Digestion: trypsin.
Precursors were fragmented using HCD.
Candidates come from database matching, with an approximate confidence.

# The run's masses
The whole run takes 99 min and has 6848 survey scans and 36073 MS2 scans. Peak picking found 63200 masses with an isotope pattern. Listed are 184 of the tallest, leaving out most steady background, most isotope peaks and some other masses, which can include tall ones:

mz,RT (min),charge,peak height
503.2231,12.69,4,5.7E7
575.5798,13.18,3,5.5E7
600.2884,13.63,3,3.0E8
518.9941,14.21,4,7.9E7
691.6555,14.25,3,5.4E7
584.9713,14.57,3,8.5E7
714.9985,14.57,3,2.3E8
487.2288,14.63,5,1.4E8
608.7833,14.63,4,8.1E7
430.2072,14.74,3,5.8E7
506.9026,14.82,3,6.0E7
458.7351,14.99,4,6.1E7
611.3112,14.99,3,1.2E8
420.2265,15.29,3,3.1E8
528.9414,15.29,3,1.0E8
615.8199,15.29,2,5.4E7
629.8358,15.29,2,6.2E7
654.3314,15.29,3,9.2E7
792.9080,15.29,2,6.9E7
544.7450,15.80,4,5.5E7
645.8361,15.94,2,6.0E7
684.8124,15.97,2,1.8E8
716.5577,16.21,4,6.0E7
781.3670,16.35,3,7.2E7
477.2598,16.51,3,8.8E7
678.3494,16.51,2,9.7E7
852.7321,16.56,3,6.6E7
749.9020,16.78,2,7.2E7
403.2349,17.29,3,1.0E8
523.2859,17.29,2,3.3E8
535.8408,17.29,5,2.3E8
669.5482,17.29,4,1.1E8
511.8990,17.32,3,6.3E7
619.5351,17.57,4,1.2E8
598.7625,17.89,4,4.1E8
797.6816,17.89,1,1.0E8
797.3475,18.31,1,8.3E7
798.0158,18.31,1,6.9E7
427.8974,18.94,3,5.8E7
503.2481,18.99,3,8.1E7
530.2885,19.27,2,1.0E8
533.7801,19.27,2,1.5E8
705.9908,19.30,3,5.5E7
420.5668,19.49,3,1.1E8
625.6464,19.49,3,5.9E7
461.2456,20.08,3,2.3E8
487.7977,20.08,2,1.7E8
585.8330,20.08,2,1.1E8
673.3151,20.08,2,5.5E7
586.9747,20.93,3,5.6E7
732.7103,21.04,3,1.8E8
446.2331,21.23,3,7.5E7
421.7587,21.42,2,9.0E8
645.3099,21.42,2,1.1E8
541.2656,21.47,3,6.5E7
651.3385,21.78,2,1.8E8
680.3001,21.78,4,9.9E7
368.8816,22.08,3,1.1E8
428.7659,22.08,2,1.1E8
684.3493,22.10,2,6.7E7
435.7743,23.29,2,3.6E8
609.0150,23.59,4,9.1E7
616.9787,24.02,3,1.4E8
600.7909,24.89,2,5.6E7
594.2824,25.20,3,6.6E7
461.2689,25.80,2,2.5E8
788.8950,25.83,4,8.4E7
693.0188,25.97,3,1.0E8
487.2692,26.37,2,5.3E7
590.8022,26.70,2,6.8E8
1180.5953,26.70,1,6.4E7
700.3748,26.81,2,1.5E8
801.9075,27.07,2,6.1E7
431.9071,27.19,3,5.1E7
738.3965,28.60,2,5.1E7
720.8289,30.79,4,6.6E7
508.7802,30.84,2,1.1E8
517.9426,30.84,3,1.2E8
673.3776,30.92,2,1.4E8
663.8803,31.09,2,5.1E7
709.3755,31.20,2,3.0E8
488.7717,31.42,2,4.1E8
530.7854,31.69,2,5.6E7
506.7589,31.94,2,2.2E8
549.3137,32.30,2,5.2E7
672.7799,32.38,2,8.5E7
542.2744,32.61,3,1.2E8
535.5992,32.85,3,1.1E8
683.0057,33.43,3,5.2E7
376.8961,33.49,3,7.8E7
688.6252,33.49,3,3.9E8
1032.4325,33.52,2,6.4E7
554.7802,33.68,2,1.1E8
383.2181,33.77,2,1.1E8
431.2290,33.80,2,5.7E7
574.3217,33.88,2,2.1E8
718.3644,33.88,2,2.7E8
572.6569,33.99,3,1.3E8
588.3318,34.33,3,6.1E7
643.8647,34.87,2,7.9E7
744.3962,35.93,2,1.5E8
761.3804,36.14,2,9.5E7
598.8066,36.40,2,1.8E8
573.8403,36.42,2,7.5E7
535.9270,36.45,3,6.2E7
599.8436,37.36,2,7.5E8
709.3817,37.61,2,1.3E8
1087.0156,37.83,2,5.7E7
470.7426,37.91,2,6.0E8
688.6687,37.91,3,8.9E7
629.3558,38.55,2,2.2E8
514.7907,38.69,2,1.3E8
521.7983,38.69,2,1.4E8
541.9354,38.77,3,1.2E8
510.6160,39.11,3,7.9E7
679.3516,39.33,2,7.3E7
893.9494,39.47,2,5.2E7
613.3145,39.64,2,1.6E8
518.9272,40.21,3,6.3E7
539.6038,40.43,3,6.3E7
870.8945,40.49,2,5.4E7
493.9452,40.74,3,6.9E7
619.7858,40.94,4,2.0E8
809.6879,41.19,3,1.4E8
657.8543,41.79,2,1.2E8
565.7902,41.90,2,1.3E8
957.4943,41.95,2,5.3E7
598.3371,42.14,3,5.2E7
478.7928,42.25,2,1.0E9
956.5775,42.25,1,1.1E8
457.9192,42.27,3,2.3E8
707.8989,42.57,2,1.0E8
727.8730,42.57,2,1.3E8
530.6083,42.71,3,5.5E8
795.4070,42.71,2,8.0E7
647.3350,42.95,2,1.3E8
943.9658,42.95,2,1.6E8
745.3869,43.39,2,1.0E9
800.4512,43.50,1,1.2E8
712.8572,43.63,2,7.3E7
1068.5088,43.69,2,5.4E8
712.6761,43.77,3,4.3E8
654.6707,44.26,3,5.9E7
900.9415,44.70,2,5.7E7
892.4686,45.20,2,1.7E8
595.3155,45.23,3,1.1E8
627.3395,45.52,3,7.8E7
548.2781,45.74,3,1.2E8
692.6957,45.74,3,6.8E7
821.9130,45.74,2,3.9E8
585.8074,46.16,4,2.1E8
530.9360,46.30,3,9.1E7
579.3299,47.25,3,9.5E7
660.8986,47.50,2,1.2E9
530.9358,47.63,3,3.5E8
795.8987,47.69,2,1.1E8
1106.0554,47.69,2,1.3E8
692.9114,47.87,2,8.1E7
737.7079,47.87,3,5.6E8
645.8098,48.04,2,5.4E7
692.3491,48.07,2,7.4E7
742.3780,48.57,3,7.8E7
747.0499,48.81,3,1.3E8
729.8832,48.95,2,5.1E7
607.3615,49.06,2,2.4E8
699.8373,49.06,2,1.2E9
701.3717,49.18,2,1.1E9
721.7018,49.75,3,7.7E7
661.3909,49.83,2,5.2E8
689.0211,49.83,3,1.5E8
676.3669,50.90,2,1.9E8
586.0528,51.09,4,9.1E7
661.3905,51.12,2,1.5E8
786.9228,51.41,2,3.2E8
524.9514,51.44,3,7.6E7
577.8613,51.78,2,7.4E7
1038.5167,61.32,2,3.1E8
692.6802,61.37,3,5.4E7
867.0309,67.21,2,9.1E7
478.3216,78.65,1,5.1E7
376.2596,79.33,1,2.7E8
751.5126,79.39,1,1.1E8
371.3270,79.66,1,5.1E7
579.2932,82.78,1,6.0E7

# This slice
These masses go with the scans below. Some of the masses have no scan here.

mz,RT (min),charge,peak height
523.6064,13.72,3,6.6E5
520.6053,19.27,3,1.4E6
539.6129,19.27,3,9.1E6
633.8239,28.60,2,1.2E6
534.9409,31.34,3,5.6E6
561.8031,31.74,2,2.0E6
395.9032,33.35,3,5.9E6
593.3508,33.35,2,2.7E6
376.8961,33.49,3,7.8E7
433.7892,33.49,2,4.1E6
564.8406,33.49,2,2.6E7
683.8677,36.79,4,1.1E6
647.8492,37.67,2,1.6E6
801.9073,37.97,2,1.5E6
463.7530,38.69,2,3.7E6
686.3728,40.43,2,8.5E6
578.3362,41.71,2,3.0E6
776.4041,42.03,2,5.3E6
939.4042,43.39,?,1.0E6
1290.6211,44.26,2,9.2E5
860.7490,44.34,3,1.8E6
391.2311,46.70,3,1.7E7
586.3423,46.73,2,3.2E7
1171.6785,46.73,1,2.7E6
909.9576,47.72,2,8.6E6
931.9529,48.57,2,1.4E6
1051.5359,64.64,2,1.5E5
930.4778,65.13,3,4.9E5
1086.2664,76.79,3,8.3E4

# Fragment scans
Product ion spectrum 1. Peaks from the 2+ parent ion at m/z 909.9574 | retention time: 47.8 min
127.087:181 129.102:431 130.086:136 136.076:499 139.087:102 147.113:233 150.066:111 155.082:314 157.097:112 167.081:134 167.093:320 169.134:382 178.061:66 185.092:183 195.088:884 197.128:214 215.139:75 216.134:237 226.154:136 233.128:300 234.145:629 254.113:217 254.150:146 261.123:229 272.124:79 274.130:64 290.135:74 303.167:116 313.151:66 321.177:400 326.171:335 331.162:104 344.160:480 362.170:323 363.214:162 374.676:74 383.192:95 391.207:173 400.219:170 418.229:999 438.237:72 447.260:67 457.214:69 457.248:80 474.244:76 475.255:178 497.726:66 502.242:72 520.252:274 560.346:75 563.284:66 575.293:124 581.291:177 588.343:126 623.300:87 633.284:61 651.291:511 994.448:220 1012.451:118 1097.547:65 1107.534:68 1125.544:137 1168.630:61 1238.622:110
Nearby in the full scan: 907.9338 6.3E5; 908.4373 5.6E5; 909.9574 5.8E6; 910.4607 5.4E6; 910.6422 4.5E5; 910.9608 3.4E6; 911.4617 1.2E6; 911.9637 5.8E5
Sequence: HGPVEMPYTLLYPSSK
Posterior probability: 0.99
Peak labels: 147.11 -> y1; 234.15 -> y2; 321.18 -> y3; 418.23 -> y4; 581.29 -> y5; 1168.63 -> y10; 195.09 -> b2; 391.21 -> b4; 520.25 -> b5; 651.29 -> b6; 1012.45 -> b9; 1125.54 -> b10; 1238.62 -> b11; 129.10 -> y1-H2O; 130.09 -> y1-NH3; 216.13 -> y2-H2O; 303.17 -> y3-H2O; 400.22 -> y4-H2O; 274.13 -> b3-H2O; 502.24 -> b5-H2O; 633.28 -> b6-H2O; 994.45 -> b9-H2O; 497.73 -> b9-H2O 2+; 1107.53 -> b10-H2O; 167.09 -> a2; 363.21 -> a4; 623.30 -> a6; 1097.55 -> a10; 127.09 -> internal GP-CO; 155.08 -> internal GP; 157.10 -> internal PS-CO; 167.08 -> internal PS-H2O; 169.13 -> internal PV-CO; 185.09 -> internal PS; 197.13 -> internal PV; 215.14 -> internal TL; 233.13 -> internal PY-CO; 254.11 -> internal PSS-H2O; 254.15 -> internal GPV; 261.12 -> internal PY; 272.12 -> internal PSS; 326.17 -> internal PVE; 344.16 -> internal PYT-H2O; 362.17 -> internal PYT; 383.19 -> internal GPVE; 457.21 -> internal PVEM; 475.26 -> internal PYTL; 588.34 -> internal PYTLL; 136.08 -> imm(Y)

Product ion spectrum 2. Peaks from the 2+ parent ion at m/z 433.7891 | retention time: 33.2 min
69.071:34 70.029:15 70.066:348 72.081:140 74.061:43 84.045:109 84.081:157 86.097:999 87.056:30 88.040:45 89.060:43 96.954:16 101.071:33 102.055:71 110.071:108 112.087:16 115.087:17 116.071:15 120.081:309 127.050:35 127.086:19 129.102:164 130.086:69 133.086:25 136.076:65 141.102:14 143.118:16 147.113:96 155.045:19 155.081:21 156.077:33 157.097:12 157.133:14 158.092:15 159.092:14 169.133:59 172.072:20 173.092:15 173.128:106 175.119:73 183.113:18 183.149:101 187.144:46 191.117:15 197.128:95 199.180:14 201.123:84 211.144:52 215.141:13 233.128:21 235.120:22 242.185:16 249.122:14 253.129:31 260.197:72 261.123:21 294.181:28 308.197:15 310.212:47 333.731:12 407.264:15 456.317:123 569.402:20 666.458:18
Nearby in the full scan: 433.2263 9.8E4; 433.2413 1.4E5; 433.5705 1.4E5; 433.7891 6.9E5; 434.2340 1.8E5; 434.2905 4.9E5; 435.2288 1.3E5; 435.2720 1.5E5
Sequence: ISPLPVLK
Posterior probability: 0.35
Next best: ISPLPVIK [0.35]
These differ only by I and L, which have the same mass.
Peak labels, assuming the first: 147.11 -> y1; 260.20 -> y2; 456.32 -> y4; 569.40 -> y5; 666.46 -> y6; 333.73 -> y6 2+; 201.12 -> b2; 129.10 -> y1-H2O; 130.09 -> y1-NH3; 242.19 -> y2-H2O; 183.11 -> b2-H2O; 173.13 -> a2; 169.13 -> internal PV-CO; 183.15 -> internal PL-CO; 197.13 -> internal PV; 211.14 -> internal PL; 308.20 -> internal PLP; 310.21 -> internal LPV; 407.26 -> internal PLPV; 70.07 -> imm(P); 72.08 -> imm(V); 84.08 -> imm(K-NH3); 86.10 -> imm(L/I)

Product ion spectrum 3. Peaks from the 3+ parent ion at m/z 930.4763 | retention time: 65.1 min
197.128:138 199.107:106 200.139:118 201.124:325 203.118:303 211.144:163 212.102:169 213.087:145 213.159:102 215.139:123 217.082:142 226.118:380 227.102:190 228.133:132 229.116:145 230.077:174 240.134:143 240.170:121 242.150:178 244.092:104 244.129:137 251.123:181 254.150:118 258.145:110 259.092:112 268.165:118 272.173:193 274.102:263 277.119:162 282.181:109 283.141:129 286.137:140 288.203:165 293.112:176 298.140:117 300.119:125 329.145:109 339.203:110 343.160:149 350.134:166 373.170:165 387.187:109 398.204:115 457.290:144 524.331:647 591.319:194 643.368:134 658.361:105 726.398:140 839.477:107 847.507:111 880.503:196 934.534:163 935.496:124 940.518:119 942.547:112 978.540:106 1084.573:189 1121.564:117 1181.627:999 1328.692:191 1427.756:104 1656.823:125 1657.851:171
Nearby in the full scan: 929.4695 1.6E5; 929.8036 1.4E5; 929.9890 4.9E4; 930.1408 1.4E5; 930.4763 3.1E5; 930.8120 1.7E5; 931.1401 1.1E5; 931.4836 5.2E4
Sequence: VTDGIYEGIAIGGDVFPGSTLSDHVLR as its M+1 isotope
Posterior probability: 0.90
Peak labels: 288.20 -> y2; 524.33 -> y4; 726.40 -> y6; 839.48 -> y7; 940.52 -> y8; 1084.57 -> y10; 1181.63 -> y11; 591.32 -> y11 2+; 1328.69 -> y12; 1427.76 -> y13; 1656.82 -> y16; 201.12 -> b2; 373.17 -> b4; 298.14 -> b3-H2O; 228.13 -> internal IGG; 230.08 -> internal GGD; 242.15 -> internal GIA; 274.10 -> internal TDG; 286.14 -> internal DGI; 329.15 -> internal GGDV; 343.16 -> internal IGGD; 350.13 -> internal YEG; 387.19 -> internal TDGI

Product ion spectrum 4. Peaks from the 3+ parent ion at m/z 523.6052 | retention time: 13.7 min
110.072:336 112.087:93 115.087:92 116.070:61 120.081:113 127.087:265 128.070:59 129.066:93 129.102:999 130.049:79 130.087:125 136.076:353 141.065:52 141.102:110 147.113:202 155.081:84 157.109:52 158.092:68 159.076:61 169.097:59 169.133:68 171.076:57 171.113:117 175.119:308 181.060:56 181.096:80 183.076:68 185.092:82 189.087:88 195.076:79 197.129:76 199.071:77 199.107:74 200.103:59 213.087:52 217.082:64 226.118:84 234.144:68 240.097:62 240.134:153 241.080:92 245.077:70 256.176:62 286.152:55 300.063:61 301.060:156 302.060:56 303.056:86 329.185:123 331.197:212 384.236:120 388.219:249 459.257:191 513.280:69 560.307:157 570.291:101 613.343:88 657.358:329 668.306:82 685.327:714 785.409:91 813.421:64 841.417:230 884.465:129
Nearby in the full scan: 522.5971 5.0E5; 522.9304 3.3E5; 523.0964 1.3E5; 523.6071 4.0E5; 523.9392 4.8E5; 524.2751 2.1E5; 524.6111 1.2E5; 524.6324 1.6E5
Sequence: RVQEGDVGAPTAGPSK
Posterior probability: 0.99
Peak labels: 147.11 -> y1; 234.14 -> y2; 331.20 -> y3; 388.22 -> y4; 459.26 -> y5; 560.31 -> y6; 657.36 -> y7; 329.19 -> y7 2+; 785.41 -> y9; 256.18 -> b2; 384.24 -> b3; 513.28 -> b4; 685.33 -> b6; 841.42 -> b8; 129.10 -> y1-H2O; 130.09 -> y1-NH3; 120.08 -> b2-NH3 2+; 668.31 -> b6-NH3; 813.42 -> a8; 226.12 -> internal GAP; 112.09 -> imm(R-NH3)

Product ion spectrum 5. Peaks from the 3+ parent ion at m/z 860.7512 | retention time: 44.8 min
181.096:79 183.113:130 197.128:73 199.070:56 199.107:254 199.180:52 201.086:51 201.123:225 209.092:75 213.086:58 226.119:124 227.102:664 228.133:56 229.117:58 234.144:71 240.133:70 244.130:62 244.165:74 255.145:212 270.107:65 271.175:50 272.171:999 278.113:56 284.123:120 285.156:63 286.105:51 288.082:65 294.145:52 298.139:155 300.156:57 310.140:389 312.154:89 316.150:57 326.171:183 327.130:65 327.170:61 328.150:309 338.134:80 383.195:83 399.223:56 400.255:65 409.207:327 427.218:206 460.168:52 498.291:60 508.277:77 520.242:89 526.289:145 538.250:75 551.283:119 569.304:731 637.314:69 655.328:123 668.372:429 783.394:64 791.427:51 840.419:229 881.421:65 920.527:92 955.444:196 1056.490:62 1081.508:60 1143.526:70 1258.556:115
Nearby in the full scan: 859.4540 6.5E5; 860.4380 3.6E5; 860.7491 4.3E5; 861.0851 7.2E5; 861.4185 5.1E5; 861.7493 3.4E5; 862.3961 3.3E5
Sequence: AAPETVVEPEVTVDSTN(+0.98)GDVPAEPR
Posterior probability: 0.90
Peak labels: 272.17 -> y2; 285.16 -> y5 2+; 783.39 -> y7; 840.42 -> y8; 955.44 -> y9; 1056.49 -> y10; 1143.53 -> y11; 1258.56 -> y12; 240.13 -> b3; 255.15 -> y2-NH3; 326.17 -> y6-NH3 2+; 383.20 -> y7-H2O 2+; 520.24 -> y10-NH3 2+; 551.28 -> b6-H2O; 183.11 -> internal TV-H2O; 197.13 -> internal VP; 199.11 -> internal PE-CO; 201.09 -> internal AE; 201.12 -> internal TV; 209.09 -> internal PE-H2O; 227.10 -> internal PE; 229.12 -> internal VE; 288.08 -> internal N(+0.98)GD; 298.14 -> internal APE; 310.14 -> internal PET-H2O; 312.15 -> internal DVP; 316.15 -> internal TVD; 328.15 -> internal PET; 427.22 -> internal PETV; 526.29 -> internal PETVV; 655.33 -> internal PETVVE

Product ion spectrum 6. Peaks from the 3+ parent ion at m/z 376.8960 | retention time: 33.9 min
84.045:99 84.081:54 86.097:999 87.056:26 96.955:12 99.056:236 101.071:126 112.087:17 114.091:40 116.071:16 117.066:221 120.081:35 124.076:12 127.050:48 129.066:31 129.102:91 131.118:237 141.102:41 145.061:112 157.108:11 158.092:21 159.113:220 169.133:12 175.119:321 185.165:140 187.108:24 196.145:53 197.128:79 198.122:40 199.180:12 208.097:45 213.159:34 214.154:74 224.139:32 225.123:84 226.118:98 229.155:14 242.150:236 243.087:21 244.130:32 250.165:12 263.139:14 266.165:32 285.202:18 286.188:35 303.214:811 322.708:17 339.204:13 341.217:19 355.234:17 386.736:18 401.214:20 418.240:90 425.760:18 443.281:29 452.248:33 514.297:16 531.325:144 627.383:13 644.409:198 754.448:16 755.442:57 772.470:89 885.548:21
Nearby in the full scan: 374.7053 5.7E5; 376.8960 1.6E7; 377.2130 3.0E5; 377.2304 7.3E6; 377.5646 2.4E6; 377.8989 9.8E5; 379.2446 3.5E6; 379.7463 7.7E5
Sequence: GSVLQILDKR
Posterior probability: 0.99
Peak labels: 175.12 -> y1; 303.21 -> y2; 418.24 -> y3; 531.33 -> y4; 266.17 -> y4 2+; 644.41 -> y5; 322.71 -> y5 2+; 772.47 -> y6; 386.74 -> y6 2+; 885.55 -> y7; 443.28 -> y7 2+; 145.06 -> b2; 244.13 -> b3; 157.11 -> y1-H2O; 158.09 -> y1-NH3; 285.20 -> y2-H2O; 286.19 -> y2-NH3; 401.21 -> y3-NH3; 514.30 -> y4-NH3; 627.38 -> y5-NH3; 755.44 -> y6-NH3; 127.05 -> b2-H2O; 226.12 -> b3-H2O; 339.20 -> b4-H2O; 117.07 -> a2; 159.11 -> internal SV-CO; 185.17 -> internal VL-CO; 187.11 -> internal SV; 213.16 -> internal VL; 214.15 -> internal LQ-CO; 242.15 -> internal LQ; 341.22 -> internal VLQ; 355.23 -> internal LQI; 84.05 -> imm(Q-NH3); 84.08 -> imm(K-NH3); 86.10 -> imm(L/I); 101.07 -> imm(Q); 112.09 -> imm(R-NH3)

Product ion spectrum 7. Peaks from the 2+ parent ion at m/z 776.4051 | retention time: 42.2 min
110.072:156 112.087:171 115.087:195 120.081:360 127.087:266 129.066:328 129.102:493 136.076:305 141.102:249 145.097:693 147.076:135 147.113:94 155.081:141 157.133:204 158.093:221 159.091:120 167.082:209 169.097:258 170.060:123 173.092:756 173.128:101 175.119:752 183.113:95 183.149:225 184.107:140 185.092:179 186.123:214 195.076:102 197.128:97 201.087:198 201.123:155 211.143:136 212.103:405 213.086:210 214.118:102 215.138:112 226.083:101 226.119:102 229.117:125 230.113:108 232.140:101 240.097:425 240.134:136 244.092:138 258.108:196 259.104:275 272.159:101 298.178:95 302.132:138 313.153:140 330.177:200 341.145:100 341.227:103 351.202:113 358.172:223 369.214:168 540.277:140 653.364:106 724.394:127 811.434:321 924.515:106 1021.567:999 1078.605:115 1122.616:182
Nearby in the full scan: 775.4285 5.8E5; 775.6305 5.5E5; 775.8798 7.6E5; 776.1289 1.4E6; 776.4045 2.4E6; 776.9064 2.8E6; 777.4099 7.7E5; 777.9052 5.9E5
Sequence: TAEQTPLSALYTTR
Posterior probability: 0.99
Peak labels: 175.12 -> y1; 540.28 -> y4; 653.36 -> y5; 724.39 -> y6; 811.43 -> y7; 924.52 -> y8; 1021.57 -> y9; 1122.62 -> y10; 173.09 -> b2; 302.13 -> b3; 158.09 -> y1-NH3; 155.08 -> b2-H2O; 145.10 -> a2; 272.16 -> internal LSA; 298.18 -> internal PLS; 369.21 -> internal PLSA; 112.09 -> imm(R-NH3); 136.08 -> imm(Y)

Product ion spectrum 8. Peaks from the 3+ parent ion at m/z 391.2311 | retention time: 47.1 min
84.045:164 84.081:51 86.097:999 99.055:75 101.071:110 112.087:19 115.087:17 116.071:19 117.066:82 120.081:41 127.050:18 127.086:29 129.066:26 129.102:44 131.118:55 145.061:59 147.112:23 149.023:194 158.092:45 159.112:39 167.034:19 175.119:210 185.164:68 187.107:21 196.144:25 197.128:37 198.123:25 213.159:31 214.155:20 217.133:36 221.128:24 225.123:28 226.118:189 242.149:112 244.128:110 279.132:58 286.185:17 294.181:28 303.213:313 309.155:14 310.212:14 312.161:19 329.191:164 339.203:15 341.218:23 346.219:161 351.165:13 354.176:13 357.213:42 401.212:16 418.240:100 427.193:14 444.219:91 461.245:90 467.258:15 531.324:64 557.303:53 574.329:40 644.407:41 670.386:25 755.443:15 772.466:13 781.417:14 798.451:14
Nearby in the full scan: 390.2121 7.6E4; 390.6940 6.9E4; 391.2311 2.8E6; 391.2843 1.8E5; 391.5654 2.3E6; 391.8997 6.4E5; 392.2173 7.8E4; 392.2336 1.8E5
Relative to scan 6, the neutral mass is about 43.01 Da heavier. Shared peaks include that scan's b2, b3 and y1. Moved by the same mass: scan 6's y2 to 346.22, y3 to 461.25, y4 to 574.33.
Sequence: GSVLQILDK(+43.01)R
Posterior probability: 0.90
Peak labels: 175.12 -> y1; 346.22 -> y2; 461.25 -> y3; 574.33 -> y4; 145.06 -> b2; 244.13 -> b3; 357.21 -> b4; 158.09 -> y1-NH3; 329.19 -> y2-NH3; 444.22 -> y3-NH3; 557.30 -> y4-NH3; 670.39 -> y5-NH3; 798.45 -> y6-NH3; 127.05 -> b2-H2O; 226.12 -> b3-H2O; 339.20 -> b4-H2O; 467.26 -> b5-H2O; 117.07 -> a2; 159.11 -> internal SV-CO; 185.16 -> internal VL-CO; 187.11 -> internal SV; 213.16 -> internal VL; 214.16 -> internal LQ-CO; 242.15 -> internal LQ; 341.22 -> internal VLQ; 84.05 -> imm(Q-NH3); 86.10 -> imm(L/I); 101.07 -> imm(Q); 112.09 -> imm(R-NH3)

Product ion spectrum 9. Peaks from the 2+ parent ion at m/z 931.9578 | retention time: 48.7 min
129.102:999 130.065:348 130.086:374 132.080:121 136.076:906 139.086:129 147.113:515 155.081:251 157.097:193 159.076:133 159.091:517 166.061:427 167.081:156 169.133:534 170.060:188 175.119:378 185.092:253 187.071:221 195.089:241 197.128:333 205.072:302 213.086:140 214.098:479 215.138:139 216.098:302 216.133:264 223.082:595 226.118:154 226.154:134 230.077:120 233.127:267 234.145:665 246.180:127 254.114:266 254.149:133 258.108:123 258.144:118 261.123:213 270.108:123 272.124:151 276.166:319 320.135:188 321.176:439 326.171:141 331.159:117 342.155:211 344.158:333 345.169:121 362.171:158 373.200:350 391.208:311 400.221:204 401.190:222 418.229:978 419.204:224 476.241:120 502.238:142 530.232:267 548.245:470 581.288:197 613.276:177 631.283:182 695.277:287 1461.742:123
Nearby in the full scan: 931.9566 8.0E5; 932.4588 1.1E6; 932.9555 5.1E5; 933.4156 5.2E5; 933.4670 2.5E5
Against scan 1, this peptide measures about 44.00 Da heavier. Shared peaks include that scan's y1, y2, y3, y4 and y5. Shifted by that mass: scan 1's b6 to 695.28.
Sequence: (+27.99)-HGPVEM(+15.99)PYTLLYPSSK
Posterior probability: 0.90
Peak labels: 147.11 -> y1; 234.15 -> y2; 321.18 -> y3; 418.23 -> y4; 581.29 -> y5; 166.06 -> b1; 223.08 -> b2; 320.14 -> b3; 419.20 -> b4; 548.25 -> b5; 695.28 -> b6; 129.10 -> y1-H2O; 130.09 -> y1-NH3; 216.13 -> y2-H2O; 400.22 -> y4-H2O; 205.07 -> b2-H2O; 401.19 -> b4-H2O; 530.23 -> b5-H2O; 631.28 -> b6-CH4SO; 195.09 -> a2; 391.21 -> a4; 155.08 -> internal GP; 157.10 -> internal PS-CO; 167.08 -> internal PS-H2O; 169.13 -> internal PV-CO; 185.09 -> internal PS; 197.13 -> internal PV; 215.14 -> internal TL; 233.13 -> internal PY-CO; 254.11 -> internal PSS-H2O; 254.15 -> internal GPV; 261.12 -> internal PY; 272.12 -> internal PSS; 326.17 -> internal PVE; 344.16 -> internal PYT-H2O; 362.17 -> internal PYT; 136.08 -> imm(Y)

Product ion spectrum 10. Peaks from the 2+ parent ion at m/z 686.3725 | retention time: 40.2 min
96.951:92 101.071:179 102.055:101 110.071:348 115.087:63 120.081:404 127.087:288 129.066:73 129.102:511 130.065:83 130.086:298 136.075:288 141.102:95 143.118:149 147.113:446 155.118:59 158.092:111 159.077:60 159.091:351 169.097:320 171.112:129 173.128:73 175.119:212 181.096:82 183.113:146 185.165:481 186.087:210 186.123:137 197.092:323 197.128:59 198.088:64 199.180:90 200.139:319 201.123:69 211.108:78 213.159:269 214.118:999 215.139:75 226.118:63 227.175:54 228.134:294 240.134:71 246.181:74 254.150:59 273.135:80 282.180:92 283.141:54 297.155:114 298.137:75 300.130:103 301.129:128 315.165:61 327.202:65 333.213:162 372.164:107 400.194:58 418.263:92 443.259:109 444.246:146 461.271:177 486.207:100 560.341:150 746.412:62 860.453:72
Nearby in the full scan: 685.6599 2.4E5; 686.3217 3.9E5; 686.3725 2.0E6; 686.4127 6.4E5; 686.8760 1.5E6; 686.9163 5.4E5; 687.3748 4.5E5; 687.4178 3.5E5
Sequence: VNINANWVQSVK
Posterior probability: 0.99
Peak labels: 147.11 -> y1; 246.18 -> y2; 333.21 -> y3; 461.27 -> y4; 560.34 -> y5; 746.41 -> y6; 860.45 -> y7; 214.12 -> b2; 327.20 -> b3; 129.10 -> y1-H2O; 130.09 -> y1-NH3; 443.26 -> y4-H2O; 444.25 -> y4-NH3; 197.09 -> b2-NH3; 186.12 -> a2; 297.16 -> internal VQS-H2O; 300.13 -> internal NAN; 315.17 -> internal VQS; 372.16 -> internal ANW; 400.19 -> internal NWV; 486.21 -> internal NANW; 101.07 -> imm(Q); 159.09 -> imm(W)

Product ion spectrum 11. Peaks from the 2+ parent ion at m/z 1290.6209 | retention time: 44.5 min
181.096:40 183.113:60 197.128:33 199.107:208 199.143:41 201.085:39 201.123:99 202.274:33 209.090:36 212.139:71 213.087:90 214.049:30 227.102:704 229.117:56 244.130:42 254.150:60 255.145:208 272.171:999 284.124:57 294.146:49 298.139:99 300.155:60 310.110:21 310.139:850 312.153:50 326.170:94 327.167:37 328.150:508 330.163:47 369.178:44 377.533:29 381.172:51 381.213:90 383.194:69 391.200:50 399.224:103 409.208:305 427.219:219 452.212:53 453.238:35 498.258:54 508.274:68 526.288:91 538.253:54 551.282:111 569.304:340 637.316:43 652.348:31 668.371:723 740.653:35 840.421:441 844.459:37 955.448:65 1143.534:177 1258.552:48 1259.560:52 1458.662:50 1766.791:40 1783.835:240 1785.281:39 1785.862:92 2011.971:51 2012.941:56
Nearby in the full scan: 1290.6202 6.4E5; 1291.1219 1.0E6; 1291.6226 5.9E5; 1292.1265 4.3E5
Same neutral mass as scan 5, in a different charge state and at about the same time. Shared peaks include that scan's y2, y8, y9, y11 and y12.
Sequence: AAPETVVEPEVTVDSTN(+0.98)GDVPAEPR
Posterior probability: 0.90
Peak labels: 272.17 -> y2; 840.42 -> y8; 955.45 -> y9; 1143.53 -> y11; 1258.55 -> y12; 1458.66 -> y14; 1783.84 -> y17; 369.18 -> b4; 569.30 -> b6; 668.37 -> b7; 2011.97 -> b20; 255.15 -> y2-NH3; 1766.79 -> y17-NH3; 452.21 -> b5-H2O; 551.28 -> b6-H2O; 212.14 -> a3; 183.11 -> internal TV-H2O; 197.13 -> internal VP; 199.11 -> internal PE-CO; 199.14 -> internal VV; 201.12 -> internal TV; 209.09 -> internal PE-H2O; 227.10 -> internal PE; 229.12 -> internal VE; 298.14 -> internal APE; 310.14 -> internal PET-H2O; 312.15 -> internal DVP; 326.17 -> internal VEP; 328.15 -> internal PET; 330.16 -> internal ETV; 383.19 -> internal DVPA; 427.22 -> internal PETV; 526.29 -> internal PETVV; 1259.56 -> y12 isotope

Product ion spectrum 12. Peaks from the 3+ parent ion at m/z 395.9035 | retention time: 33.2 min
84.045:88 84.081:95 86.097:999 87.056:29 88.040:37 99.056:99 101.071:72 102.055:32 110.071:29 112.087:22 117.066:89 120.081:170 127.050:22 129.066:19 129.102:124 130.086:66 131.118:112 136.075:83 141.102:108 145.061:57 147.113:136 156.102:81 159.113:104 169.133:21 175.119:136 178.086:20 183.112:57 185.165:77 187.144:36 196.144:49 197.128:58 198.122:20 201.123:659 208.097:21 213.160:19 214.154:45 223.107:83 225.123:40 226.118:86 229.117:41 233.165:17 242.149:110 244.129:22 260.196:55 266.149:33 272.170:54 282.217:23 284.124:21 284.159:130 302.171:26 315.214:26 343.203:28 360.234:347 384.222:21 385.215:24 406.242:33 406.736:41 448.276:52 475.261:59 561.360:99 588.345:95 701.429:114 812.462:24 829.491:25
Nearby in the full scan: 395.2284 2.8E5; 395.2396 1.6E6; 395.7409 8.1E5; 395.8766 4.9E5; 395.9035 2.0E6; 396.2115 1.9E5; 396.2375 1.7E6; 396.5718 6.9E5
Compared with scan 6, this peptide measures about 57.02 Da heavier. Recurring here: that scan's b2, b3 and y1. Shifted by that mass: scan 6's y2 to 360.23, y3 to 475.26, y4 to 588.35, y5 to 701.43, y6 to 829.49.
Sequence: GSVLQILDK(+57.02)R
Posterior probability: 0.90
Peak labels: 175.12 -> y1; 360.23 -> y2; 475.26 -> y3; 588.35 -> y4; 701.43 -> y5; 829.49 -> y6; 145.06 -> b2; 244.13 -> b3; 812.46 -> y6-NH3; 406.24 -> y6-H2O 2+; 406.74 -> y6-NH3 2+; 127.05 -> b2-H2O; 226.12 -> b3-H2O; 117.07 -> a2; 84.05 -> imm(Q-NH3); 86.10 -> imm(L/I); 88.04 -> imm(D); 101.07 -> imm(Q); 112.09 -> imm(R-NH3)

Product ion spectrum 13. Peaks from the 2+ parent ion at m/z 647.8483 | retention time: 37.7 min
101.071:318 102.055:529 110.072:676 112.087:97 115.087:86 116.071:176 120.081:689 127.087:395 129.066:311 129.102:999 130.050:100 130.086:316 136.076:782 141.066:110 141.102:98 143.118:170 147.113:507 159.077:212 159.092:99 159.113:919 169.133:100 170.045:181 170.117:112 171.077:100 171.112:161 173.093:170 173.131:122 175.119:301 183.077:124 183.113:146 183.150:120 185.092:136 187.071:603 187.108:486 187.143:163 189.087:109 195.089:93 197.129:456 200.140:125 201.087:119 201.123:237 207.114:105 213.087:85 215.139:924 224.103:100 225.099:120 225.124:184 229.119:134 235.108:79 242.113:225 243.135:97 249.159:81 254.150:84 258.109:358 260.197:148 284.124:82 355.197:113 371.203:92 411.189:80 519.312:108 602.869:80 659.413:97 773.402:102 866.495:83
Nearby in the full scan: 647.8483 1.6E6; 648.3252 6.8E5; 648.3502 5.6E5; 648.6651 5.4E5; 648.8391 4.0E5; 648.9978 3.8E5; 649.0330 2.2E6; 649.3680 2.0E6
Sequence: EIGEAYLGTTIK
Posterior probability: 0.90
Peak labels: 147.11 -> y1; 260.20 -> y2; 519.31 -> y5; 866.50 -> y8; 243.14 -> b2; 129.10 -> y1-H2O; 130.09 -> y1-NH3; 225.12 -> b2-H2O; 411.19 -> b4-H2O; 102.06 -> a1; 215.14 -> a2; 258.11 -> internal GEA; 136.08 -> imm(Y)

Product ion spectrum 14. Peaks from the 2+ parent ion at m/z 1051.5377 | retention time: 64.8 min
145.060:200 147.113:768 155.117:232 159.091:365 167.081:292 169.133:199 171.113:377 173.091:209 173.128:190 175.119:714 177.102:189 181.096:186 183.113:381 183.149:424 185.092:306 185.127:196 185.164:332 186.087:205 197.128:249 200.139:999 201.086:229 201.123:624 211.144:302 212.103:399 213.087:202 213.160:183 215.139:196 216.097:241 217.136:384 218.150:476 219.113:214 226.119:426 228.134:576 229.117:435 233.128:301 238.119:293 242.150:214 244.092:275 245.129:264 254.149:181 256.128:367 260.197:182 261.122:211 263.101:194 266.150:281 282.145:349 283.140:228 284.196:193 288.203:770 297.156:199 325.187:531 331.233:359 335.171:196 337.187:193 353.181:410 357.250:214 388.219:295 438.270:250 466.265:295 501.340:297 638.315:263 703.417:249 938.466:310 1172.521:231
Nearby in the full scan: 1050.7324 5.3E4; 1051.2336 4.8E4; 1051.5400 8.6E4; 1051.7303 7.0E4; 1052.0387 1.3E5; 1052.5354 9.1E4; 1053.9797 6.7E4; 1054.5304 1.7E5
Sequence: NLPPSALGDASNFDAMGLLAK
Posterior probability: 0.90
Peak labels: 147.11 -> y1; 218.15 -> y2; 331.23 -> y3; 501.34 -> y5; 703.42 -> y7; 228.13 -> b2; 325.19 -> b3; 201.12 -> y2-NH3; 200.14 -> a2; 238.12 -> internal PSA-H2O; 242.15 -> internal ALG; 244.09 -> internal GDA; 256.13 -> internal PSA; 282.15 -> internal PPS; 284.20 -> internal GLL; 353.18 -> internal PPSA; 466.27 -> internal PPSAL

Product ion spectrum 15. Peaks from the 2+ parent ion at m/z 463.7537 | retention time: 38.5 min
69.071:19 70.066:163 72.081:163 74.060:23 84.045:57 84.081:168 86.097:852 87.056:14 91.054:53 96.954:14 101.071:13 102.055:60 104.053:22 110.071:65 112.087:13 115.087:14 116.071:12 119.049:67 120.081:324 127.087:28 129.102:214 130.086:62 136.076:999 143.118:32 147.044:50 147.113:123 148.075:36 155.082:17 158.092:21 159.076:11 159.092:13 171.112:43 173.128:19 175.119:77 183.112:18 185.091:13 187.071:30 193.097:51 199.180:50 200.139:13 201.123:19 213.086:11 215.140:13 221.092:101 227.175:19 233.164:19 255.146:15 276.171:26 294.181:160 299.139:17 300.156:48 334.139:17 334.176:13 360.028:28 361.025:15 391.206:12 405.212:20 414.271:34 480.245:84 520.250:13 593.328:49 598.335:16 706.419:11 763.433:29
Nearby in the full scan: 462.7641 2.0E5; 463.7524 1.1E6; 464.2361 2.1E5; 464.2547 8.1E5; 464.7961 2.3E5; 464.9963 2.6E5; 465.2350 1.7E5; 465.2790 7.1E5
Sequence: YGLIGEFK
Posterior probability: 0.99
Peak labels: 147.11 -> y1; 294.18 -> y2; 480.25 -> y4; 593.33 -> y5; 706.42 -> y6; 763.43 -> y7; 221.09 -> b2; 334.18 -> b3; 129.10 -> y1-H2O; 130.09 -> y1-NH3; 276.17 -> y2-H2O; 405.21 -> y3-H2O; 193.10 -> a2; 143.12 -> internal GL-CO; 159.08 -> internal GE-CO; 171.11 -> internal GL; 187.07 -> internal GE; 199.18 -> internal LI-CO; 227.18 -> internal LI; 300.16 -> internal IGE; 334.14 -> internal GEF; 84.05 -> imm(E-H2O); 84.08 -> imm(K-NH3); 86.10 -> imm(L/I); 102.06 -> imm(E); 120.08 -> imm(F); 136.08 -> imm(Y)

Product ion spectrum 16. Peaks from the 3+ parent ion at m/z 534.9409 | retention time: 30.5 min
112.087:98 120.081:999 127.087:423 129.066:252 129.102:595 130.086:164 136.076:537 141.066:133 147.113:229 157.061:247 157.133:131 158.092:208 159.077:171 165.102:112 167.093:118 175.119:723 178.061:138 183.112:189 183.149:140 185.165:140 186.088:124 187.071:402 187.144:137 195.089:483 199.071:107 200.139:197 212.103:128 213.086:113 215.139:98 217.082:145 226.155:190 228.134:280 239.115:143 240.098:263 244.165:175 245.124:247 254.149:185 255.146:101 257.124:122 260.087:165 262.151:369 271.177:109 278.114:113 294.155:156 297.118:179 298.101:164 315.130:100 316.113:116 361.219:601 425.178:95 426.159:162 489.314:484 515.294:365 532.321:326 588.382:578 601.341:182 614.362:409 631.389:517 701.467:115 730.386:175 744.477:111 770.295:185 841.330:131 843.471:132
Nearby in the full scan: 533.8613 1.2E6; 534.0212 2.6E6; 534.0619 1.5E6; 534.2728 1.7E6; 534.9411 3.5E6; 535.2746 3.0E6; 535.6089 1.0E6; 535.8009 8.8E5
Sequence: QQGEETDAIVK(+43.01)VSR
Posterior probability: 0.90
Peak labels: 175.12 -> y1; 262.15 -> y2; 361.22 -> y3; 532.32 -> y4; 631.39 -> y5; 744.48 -> y6; 257.12 -> b2; 158.09 -> y1-NH3; 245.12 -> y2-NH3; 515.29 -> y4-NH3; 614.36 -> y5-NH3; 239.12 -> b2-H2O; 240.10 -> b2-NH3; 297.12 -> b3-NH3; 425.18 -> b4-H2O; 426.16 -> b4-NH3; 770.30 -> b7-H2O; 841.33 -> b8-H2O; 298.10 -> internal GEE-H2O; 315.13 -> internal QGE; 316.11 -> internal GEE; 112.09 -> imm(R-NH3)

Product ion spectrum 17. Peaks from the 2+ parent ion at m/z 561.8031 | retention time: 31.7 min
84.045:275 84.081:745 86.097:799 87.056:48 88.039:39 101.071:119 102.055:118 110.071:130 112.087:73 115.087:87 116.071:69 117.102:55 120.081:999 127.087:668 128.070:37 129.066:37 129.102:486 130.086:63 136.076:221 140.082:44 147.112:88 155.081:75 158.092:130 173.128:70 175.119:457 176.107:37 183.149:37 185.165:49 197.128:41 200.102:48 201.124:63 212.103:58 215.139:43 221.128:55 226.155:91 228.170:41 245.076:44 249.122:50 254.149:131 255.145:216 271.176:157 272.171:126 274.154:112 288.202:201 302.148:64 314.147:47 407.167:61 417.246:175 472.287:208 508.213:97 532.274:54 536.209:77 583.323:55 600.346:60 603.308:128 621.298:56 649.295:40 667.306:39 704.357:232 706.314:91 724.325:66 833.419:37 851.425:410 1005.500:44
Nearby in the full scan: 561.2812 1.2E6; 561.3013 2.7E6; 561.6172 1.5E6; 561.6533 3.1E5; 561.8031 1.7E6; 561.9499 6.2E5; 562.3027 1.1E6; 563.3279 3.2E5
Sequence: KVM(+15.99)IDTFPR
Posterior probability: 0.55
Peak labels: 175.12 -> y1; 272.17 -> y2; 228.17 -> b2; 603.31 -> b5; 704.36 -> b6; 851.43 -> b7; 158.09 -> y1-NH3; 255.15 -> y2-NH3; 833.42 -> b7-H2O; 84.08 -> imm(K-NH3); 86.10 -> imm(L/I); 88.04 -> imm(D); 112.09 -> imm(R-NH3); 120.08 -> imm(F)

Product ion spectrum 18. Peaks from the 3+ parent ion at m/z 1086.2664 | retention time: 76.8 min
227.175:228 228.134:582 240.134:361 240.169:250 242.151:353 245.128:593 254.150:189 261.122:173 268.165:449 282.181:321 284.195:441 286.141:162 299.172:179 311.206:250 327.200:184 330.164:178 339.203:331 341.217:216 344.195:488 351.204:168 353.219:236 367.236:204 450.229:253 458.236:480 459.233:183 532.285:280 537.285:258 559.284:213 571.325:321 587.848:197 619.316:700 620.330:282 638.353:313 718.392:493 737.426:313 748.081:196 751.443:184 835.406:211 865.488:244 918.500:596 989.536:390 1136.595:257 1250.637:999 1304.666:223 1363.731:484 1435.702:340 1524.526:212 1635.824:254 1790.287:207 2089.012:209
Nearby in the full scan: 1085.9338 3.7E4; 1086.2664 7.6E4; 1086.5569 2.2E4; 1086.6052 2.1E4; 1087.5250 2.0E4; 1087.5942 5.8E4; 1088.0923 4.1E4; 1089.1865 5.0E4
Sequence: VEGPIAAVQLLETPFVNLINFASLVSTNAAR as its M+2 isotope
Posterior probability: 0.90
Peak labels: 532.29 -> y5; 619.32 -> y6; 718.39 -> y7; 918.50 -> y9; 989.54 -> y10; 1136.60 -> y11; 1250.64 -> y12; 1363.73 -> y13; 286.14 -> b3; 638.35 -> b7; 737.43 -> b8; 865.49 -> b9; 620.33 -> b7-H2O; 242.15 -> internal AAV; 268.17 -> internal GPI; 282.18 -> internal PIA; 299.17 -> internal AVQ; 339.20 -> internal GPIA; 341.22 -> internal VQL; 344.20 -> internal PFV; 353.22 -> internal PIAA; 571.33 -> internal PFVNL

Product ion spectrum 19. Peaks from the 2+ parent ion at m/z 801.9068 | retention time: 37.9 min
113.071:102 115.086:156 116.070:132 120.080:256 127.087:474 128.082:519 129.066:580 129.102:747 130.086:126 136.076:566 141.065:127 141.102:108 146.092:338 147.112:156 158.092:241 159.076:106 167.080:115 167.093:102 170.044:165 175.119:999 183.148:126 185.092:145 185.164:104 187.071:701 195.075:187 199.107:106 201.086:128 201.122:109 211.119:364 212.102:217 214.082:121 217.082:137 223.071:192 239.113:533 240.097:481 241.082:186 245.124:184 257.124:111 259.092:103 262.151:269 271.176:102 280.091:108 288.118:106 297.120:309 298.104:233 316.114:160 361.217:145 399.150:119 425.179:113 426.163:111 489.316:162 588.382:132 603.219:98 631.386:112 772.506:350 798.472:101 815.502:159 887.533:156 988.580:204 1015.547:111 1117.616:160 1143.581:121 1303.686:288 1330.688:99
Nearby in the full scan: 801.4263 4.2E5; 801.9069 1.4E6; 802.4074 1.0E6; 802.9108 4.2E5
Sequence: unidentified

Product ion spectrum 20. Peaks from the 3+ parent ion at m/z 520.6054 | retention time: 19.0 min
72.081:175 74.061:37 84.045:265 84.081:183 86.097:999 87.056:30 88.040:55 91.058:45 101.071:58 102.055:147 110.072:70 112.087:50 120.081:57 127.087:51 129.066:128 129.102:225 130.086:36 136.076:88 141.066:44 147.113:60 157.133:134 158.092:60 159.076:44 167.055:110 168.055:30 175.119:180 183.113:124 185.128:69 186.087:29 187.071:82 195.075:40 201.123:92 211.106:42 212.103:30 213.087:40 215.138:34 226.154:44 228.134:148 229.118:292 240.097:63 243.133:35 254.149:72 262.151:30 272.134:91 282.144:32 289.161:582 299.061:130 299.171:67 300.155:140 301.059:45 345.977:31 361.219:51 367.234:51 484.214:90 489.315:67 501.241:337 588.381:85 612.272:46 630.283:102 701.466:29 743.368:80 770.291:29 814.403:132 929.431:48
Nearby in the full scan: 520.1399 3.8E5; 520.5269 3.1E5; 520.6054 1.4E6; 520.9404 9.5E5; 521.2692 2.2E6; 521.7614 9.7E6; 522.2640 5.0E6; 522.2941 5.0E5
Relative to scan 16, this peptide measures about 43.01 Da lighter. The peaks in common include that scan's y1, y2 and y3. Shifted by that mass: scan 16's y4 to 489.32, y5 to 588.38, y6 to 701.47.
Sequence: QQGEETDAIVKVSR
Posterior probability: 0.90
Peak labels: 175.12 -> y1; 262.15 -> y2; 361.22 -> y3; 489.32 -> y4; 588.38 -> y5; 701.47 -> y6; 158.09 -> y1-NH3; 240.10 -> b2-NH3; 770.29 -> b7-H2O; 101.07 -> a1; 300.16 -> internal DAI; 72.08 -> imm(V); 74.06 -> imm(T); 84.05 -> imm(E-H2O); 84.08 -> imm(K-NH3); 86.10 -> imm(L/I); 88.04 -> imm(D); 102.06 -> imm(E); 112.09 -> imm(R-NH3)
Probable second peptide in the scan: LNALEPDNR, 2+, precursor 521.27. Ions: 228.13 -> b2; 289.16 -> y2; 299.17 -> b3; 501.24 -> y4; 630.28 -> y5; 743.37 -> y6; 814.40 -> y7

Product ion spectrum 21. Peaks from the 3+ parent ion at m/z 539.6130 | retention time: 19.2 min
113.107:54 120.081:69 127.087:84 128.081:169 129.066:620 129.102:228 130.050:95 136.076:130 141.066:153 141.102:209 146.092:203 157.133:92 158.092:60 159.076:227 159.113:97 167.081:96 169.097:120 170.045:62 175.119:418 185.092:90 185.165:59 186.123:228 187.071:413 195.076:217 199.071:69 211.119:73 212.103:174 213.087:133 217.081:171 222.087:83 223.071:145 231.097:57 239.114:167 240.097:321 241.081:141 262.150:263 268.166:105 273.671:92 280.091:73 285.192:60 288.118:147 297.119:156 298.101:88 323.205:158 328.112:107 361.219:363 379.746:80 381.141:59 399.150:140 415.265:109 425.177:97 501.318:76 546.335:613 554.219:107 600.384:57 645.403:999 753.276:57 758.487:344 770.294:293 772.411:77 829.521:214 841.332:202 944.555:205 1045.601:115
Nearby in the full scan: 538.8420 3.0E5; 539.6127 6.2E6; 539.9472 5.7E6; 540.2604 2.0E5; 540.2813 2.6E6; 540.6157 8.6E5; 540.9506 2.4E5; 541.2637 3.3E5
Relative to scan 20, the neutral mass is about 57.02 Da heavier. Recurring here: that scan's y1, y2 and y3. Moved by the same mass: that scan's y4 to 546.34, y5 to 645.40, y6 to 758.49.
Sequence: QQGEETDAIVK(+57.02)VSR
Posterior probability: 0.90
Peak labels: 175.12 -> y1; 262.15 -> y2; 361.22 -> y3; 546.34 -> y4; 273.67 -> y4 2+; 645.40 -> y5; 323.21 -> y5 2+; 758.49 -> y6; 379.75 -> y6 2+; 829.52 -> y7; 415.27 -> y7 2+; 944.56 -> y8; 1045.60 -> y9; 158.09 -> y1-NH3; 239.11 -> b2-H2O; 240.10 -> b2-NH3; 297.12 -> b3-NH3; 425.18 -> b4-H2O; 554.22 -> b5-H2O; 770.29 -> b7-H2O; 841.33 -> b8-H2O; 159.08 -> internal GE-CO; 187.07 -> internal GE; 199.07 -> internal TD-H2O; 213.09 -> internal ET-H2O; 217.08 -> internal TD; 231.10 -> internal ET; 285.19 -> internal VK(+57.02); 288.12 -> internal TDA

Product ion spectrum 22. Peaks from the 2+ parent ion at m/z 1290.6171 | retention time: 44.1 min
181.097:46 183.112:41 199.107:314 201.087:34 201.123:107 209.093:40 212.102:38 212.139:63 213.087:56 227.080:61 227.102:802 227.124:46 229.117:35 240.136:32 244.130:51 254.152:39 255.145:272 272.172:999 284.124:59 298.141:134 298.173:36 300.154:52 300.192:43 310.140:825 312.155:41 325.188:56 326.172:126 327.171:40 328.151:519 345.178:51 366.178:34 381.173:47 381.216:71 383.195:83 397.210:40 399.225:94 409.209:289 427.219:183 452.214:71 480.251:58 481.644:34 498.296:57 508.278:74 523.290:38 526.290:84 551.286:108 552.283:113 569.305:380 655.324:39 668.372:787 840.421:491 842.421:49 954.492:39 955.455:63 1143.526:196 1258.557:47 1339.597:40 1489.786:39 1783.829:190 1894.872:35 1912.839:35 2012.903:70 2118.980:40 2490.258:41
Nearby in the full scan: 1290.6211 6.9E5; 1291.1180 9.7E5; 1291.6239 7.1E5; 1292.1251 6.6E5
The same precursor as scan 11 and at about the same time. Recurring here: that scan's b7, y2, y8, y9, y11, y12 and y17.
Sequence: AAPETVVEPEVTVDSTN(+0.98)GDVPAEPR
Posterior probability: 0.90
Peak labels: 272.17 -> y2; 569.31 -> y5; 840.42 -> y8; 955.46 -> y9; 1143.53 -> y11; 1258.56 -> y12; 1783.83 -> y17; 240.14 -> b3; 668.37 -> b7; 1912.84 -> b19; 255.15 -> y2-NH3; 552.28 -> y5-NH3; 1339.60 -> y13-H2O; 452.21 -> b5-H2O; 551.29 -> b6-H2O; 1894.87 -> b19-H2O; 212.14 -> a3; 183.11 -> internal TV-H2O; 199.11 -> internal PE-CO; 201.09 -> internal AE; 201.12 -> internal TV; 209.09 -> internal PE-H2O; 227.10 -> internal PE; 229.12 -> internal VE; 298.14 -> internal APE; 300.19 -> internal TVV; 310.14 -> internal PET-H2O; 312.16 -> internal DVP; 326.17 -> internal VEP; 328.15 -> internal PET; 383.20 -> internal DVPA; 397.21 -> internal VPAE; 427.22 -> internal PETV; 526.29 -> internal PETVV

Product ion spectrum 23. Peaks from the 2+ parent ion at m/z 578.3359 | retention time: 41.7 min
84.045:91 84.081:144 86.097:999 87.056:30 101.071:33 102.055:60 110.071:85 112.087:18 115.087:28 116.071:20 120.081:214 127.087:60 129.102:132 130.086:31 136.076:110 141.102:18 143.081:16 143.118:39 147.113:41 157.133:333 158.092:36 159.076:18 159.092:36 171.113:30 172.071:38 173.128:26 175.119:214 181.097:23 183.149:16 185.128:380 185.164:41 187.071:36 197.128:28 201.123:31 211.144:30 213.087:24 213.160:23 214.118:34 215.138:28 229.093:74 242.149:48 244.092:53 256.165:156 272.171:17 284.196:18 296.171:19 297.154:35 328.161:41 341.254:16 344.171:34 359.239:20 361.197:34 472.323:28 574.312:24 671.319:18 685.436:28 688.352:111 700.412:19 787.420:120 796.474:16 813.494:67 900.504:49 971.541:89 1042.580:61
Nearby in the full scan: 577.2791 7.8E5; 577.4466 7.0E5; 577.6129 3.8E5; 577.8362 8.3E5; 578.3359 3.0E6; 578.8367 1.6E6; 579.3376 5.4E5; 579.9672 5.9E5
Sequence: GNGIQNVLALR as its M+1 isotope
Posterior probability: 0.80
Peak labels: 175.12 -> y1; 359.24 -> y3; 472.32 -> y4; 685.44 -> y6; 813.49 -> y7; 172.07 -> b2; 229.09 -> b3; 158.09 -> y1-NH3; 284.20 -> internal VLA; 84.05 -> imm(Q-NH3); 86.10 -> imm(L/I); 87.06 -> imm(N); 101.07 -> imm(Q); 112.09 -> imm(R-NH3)

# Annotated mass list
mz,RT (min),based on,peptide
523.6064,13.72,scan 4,RVQEGDVGAPTAGPSK
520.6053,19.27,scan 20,QQGEETDAIVKVSR
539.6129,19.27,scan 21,QQGEETDAIVK(+57.02)VSR
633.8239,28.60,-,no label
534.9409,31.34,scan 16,QQGEETDAIVK(+43.01)VSR
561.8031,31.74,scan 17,KVM(+15.99)IDTFPR (uncertain)
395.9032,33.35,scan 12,GSVLQILDK(+57.02)R
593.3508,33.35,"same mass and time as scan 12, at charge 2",GSVLQILDK(+57.02)R
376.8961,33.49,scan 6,GSVLQILDKR
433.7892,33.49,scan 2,ISPLPVLK (only a guess)
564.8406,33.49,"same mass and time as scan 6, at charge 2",GSVLQILDKR
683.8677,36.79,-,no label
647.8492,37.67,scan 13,EIGEAYLGTTIK
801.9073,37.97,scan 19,no label
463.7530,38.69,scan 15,YGLIGEFK
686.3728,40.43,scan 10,VNINANWVQSVK
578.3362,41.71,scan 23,GNGIQNVLALR as its M+1 isotope (uncertain)
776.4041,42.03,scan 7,TAEQTPLSALYTTR
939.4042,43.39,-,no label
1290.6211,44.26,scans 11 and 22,AAPETVVEPEVTVDSTN(+0.98)GDVPAEPR
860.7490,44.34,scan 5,AAPETVVEPEVTVDSTN(+0.98)GDVPAEPR
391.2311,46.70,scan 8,GSVLQILDK(+43.01)R
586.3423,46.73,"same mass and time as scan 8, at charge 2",GSVLQILDK(+43.01)R
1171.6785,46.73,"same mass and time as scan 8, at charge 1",GSVLQILDK(+43.01)R
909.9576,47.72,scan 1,HGPVEMPYTLLYPSSK
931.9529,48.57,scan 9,(+27.99)-HGPVEM(+15.99)PYTLLYPSSK
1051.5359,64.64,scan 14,NLPPSALGDASNFDAMGLLAK
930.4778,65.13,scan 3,VTDGIYEGIAIGGDVFPGSTLSDHVLR as its M+1 isotope
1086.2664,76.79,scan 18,VEGPIAAVQLLETPFVNLINFASLVSTNAAR as its M+2 isotope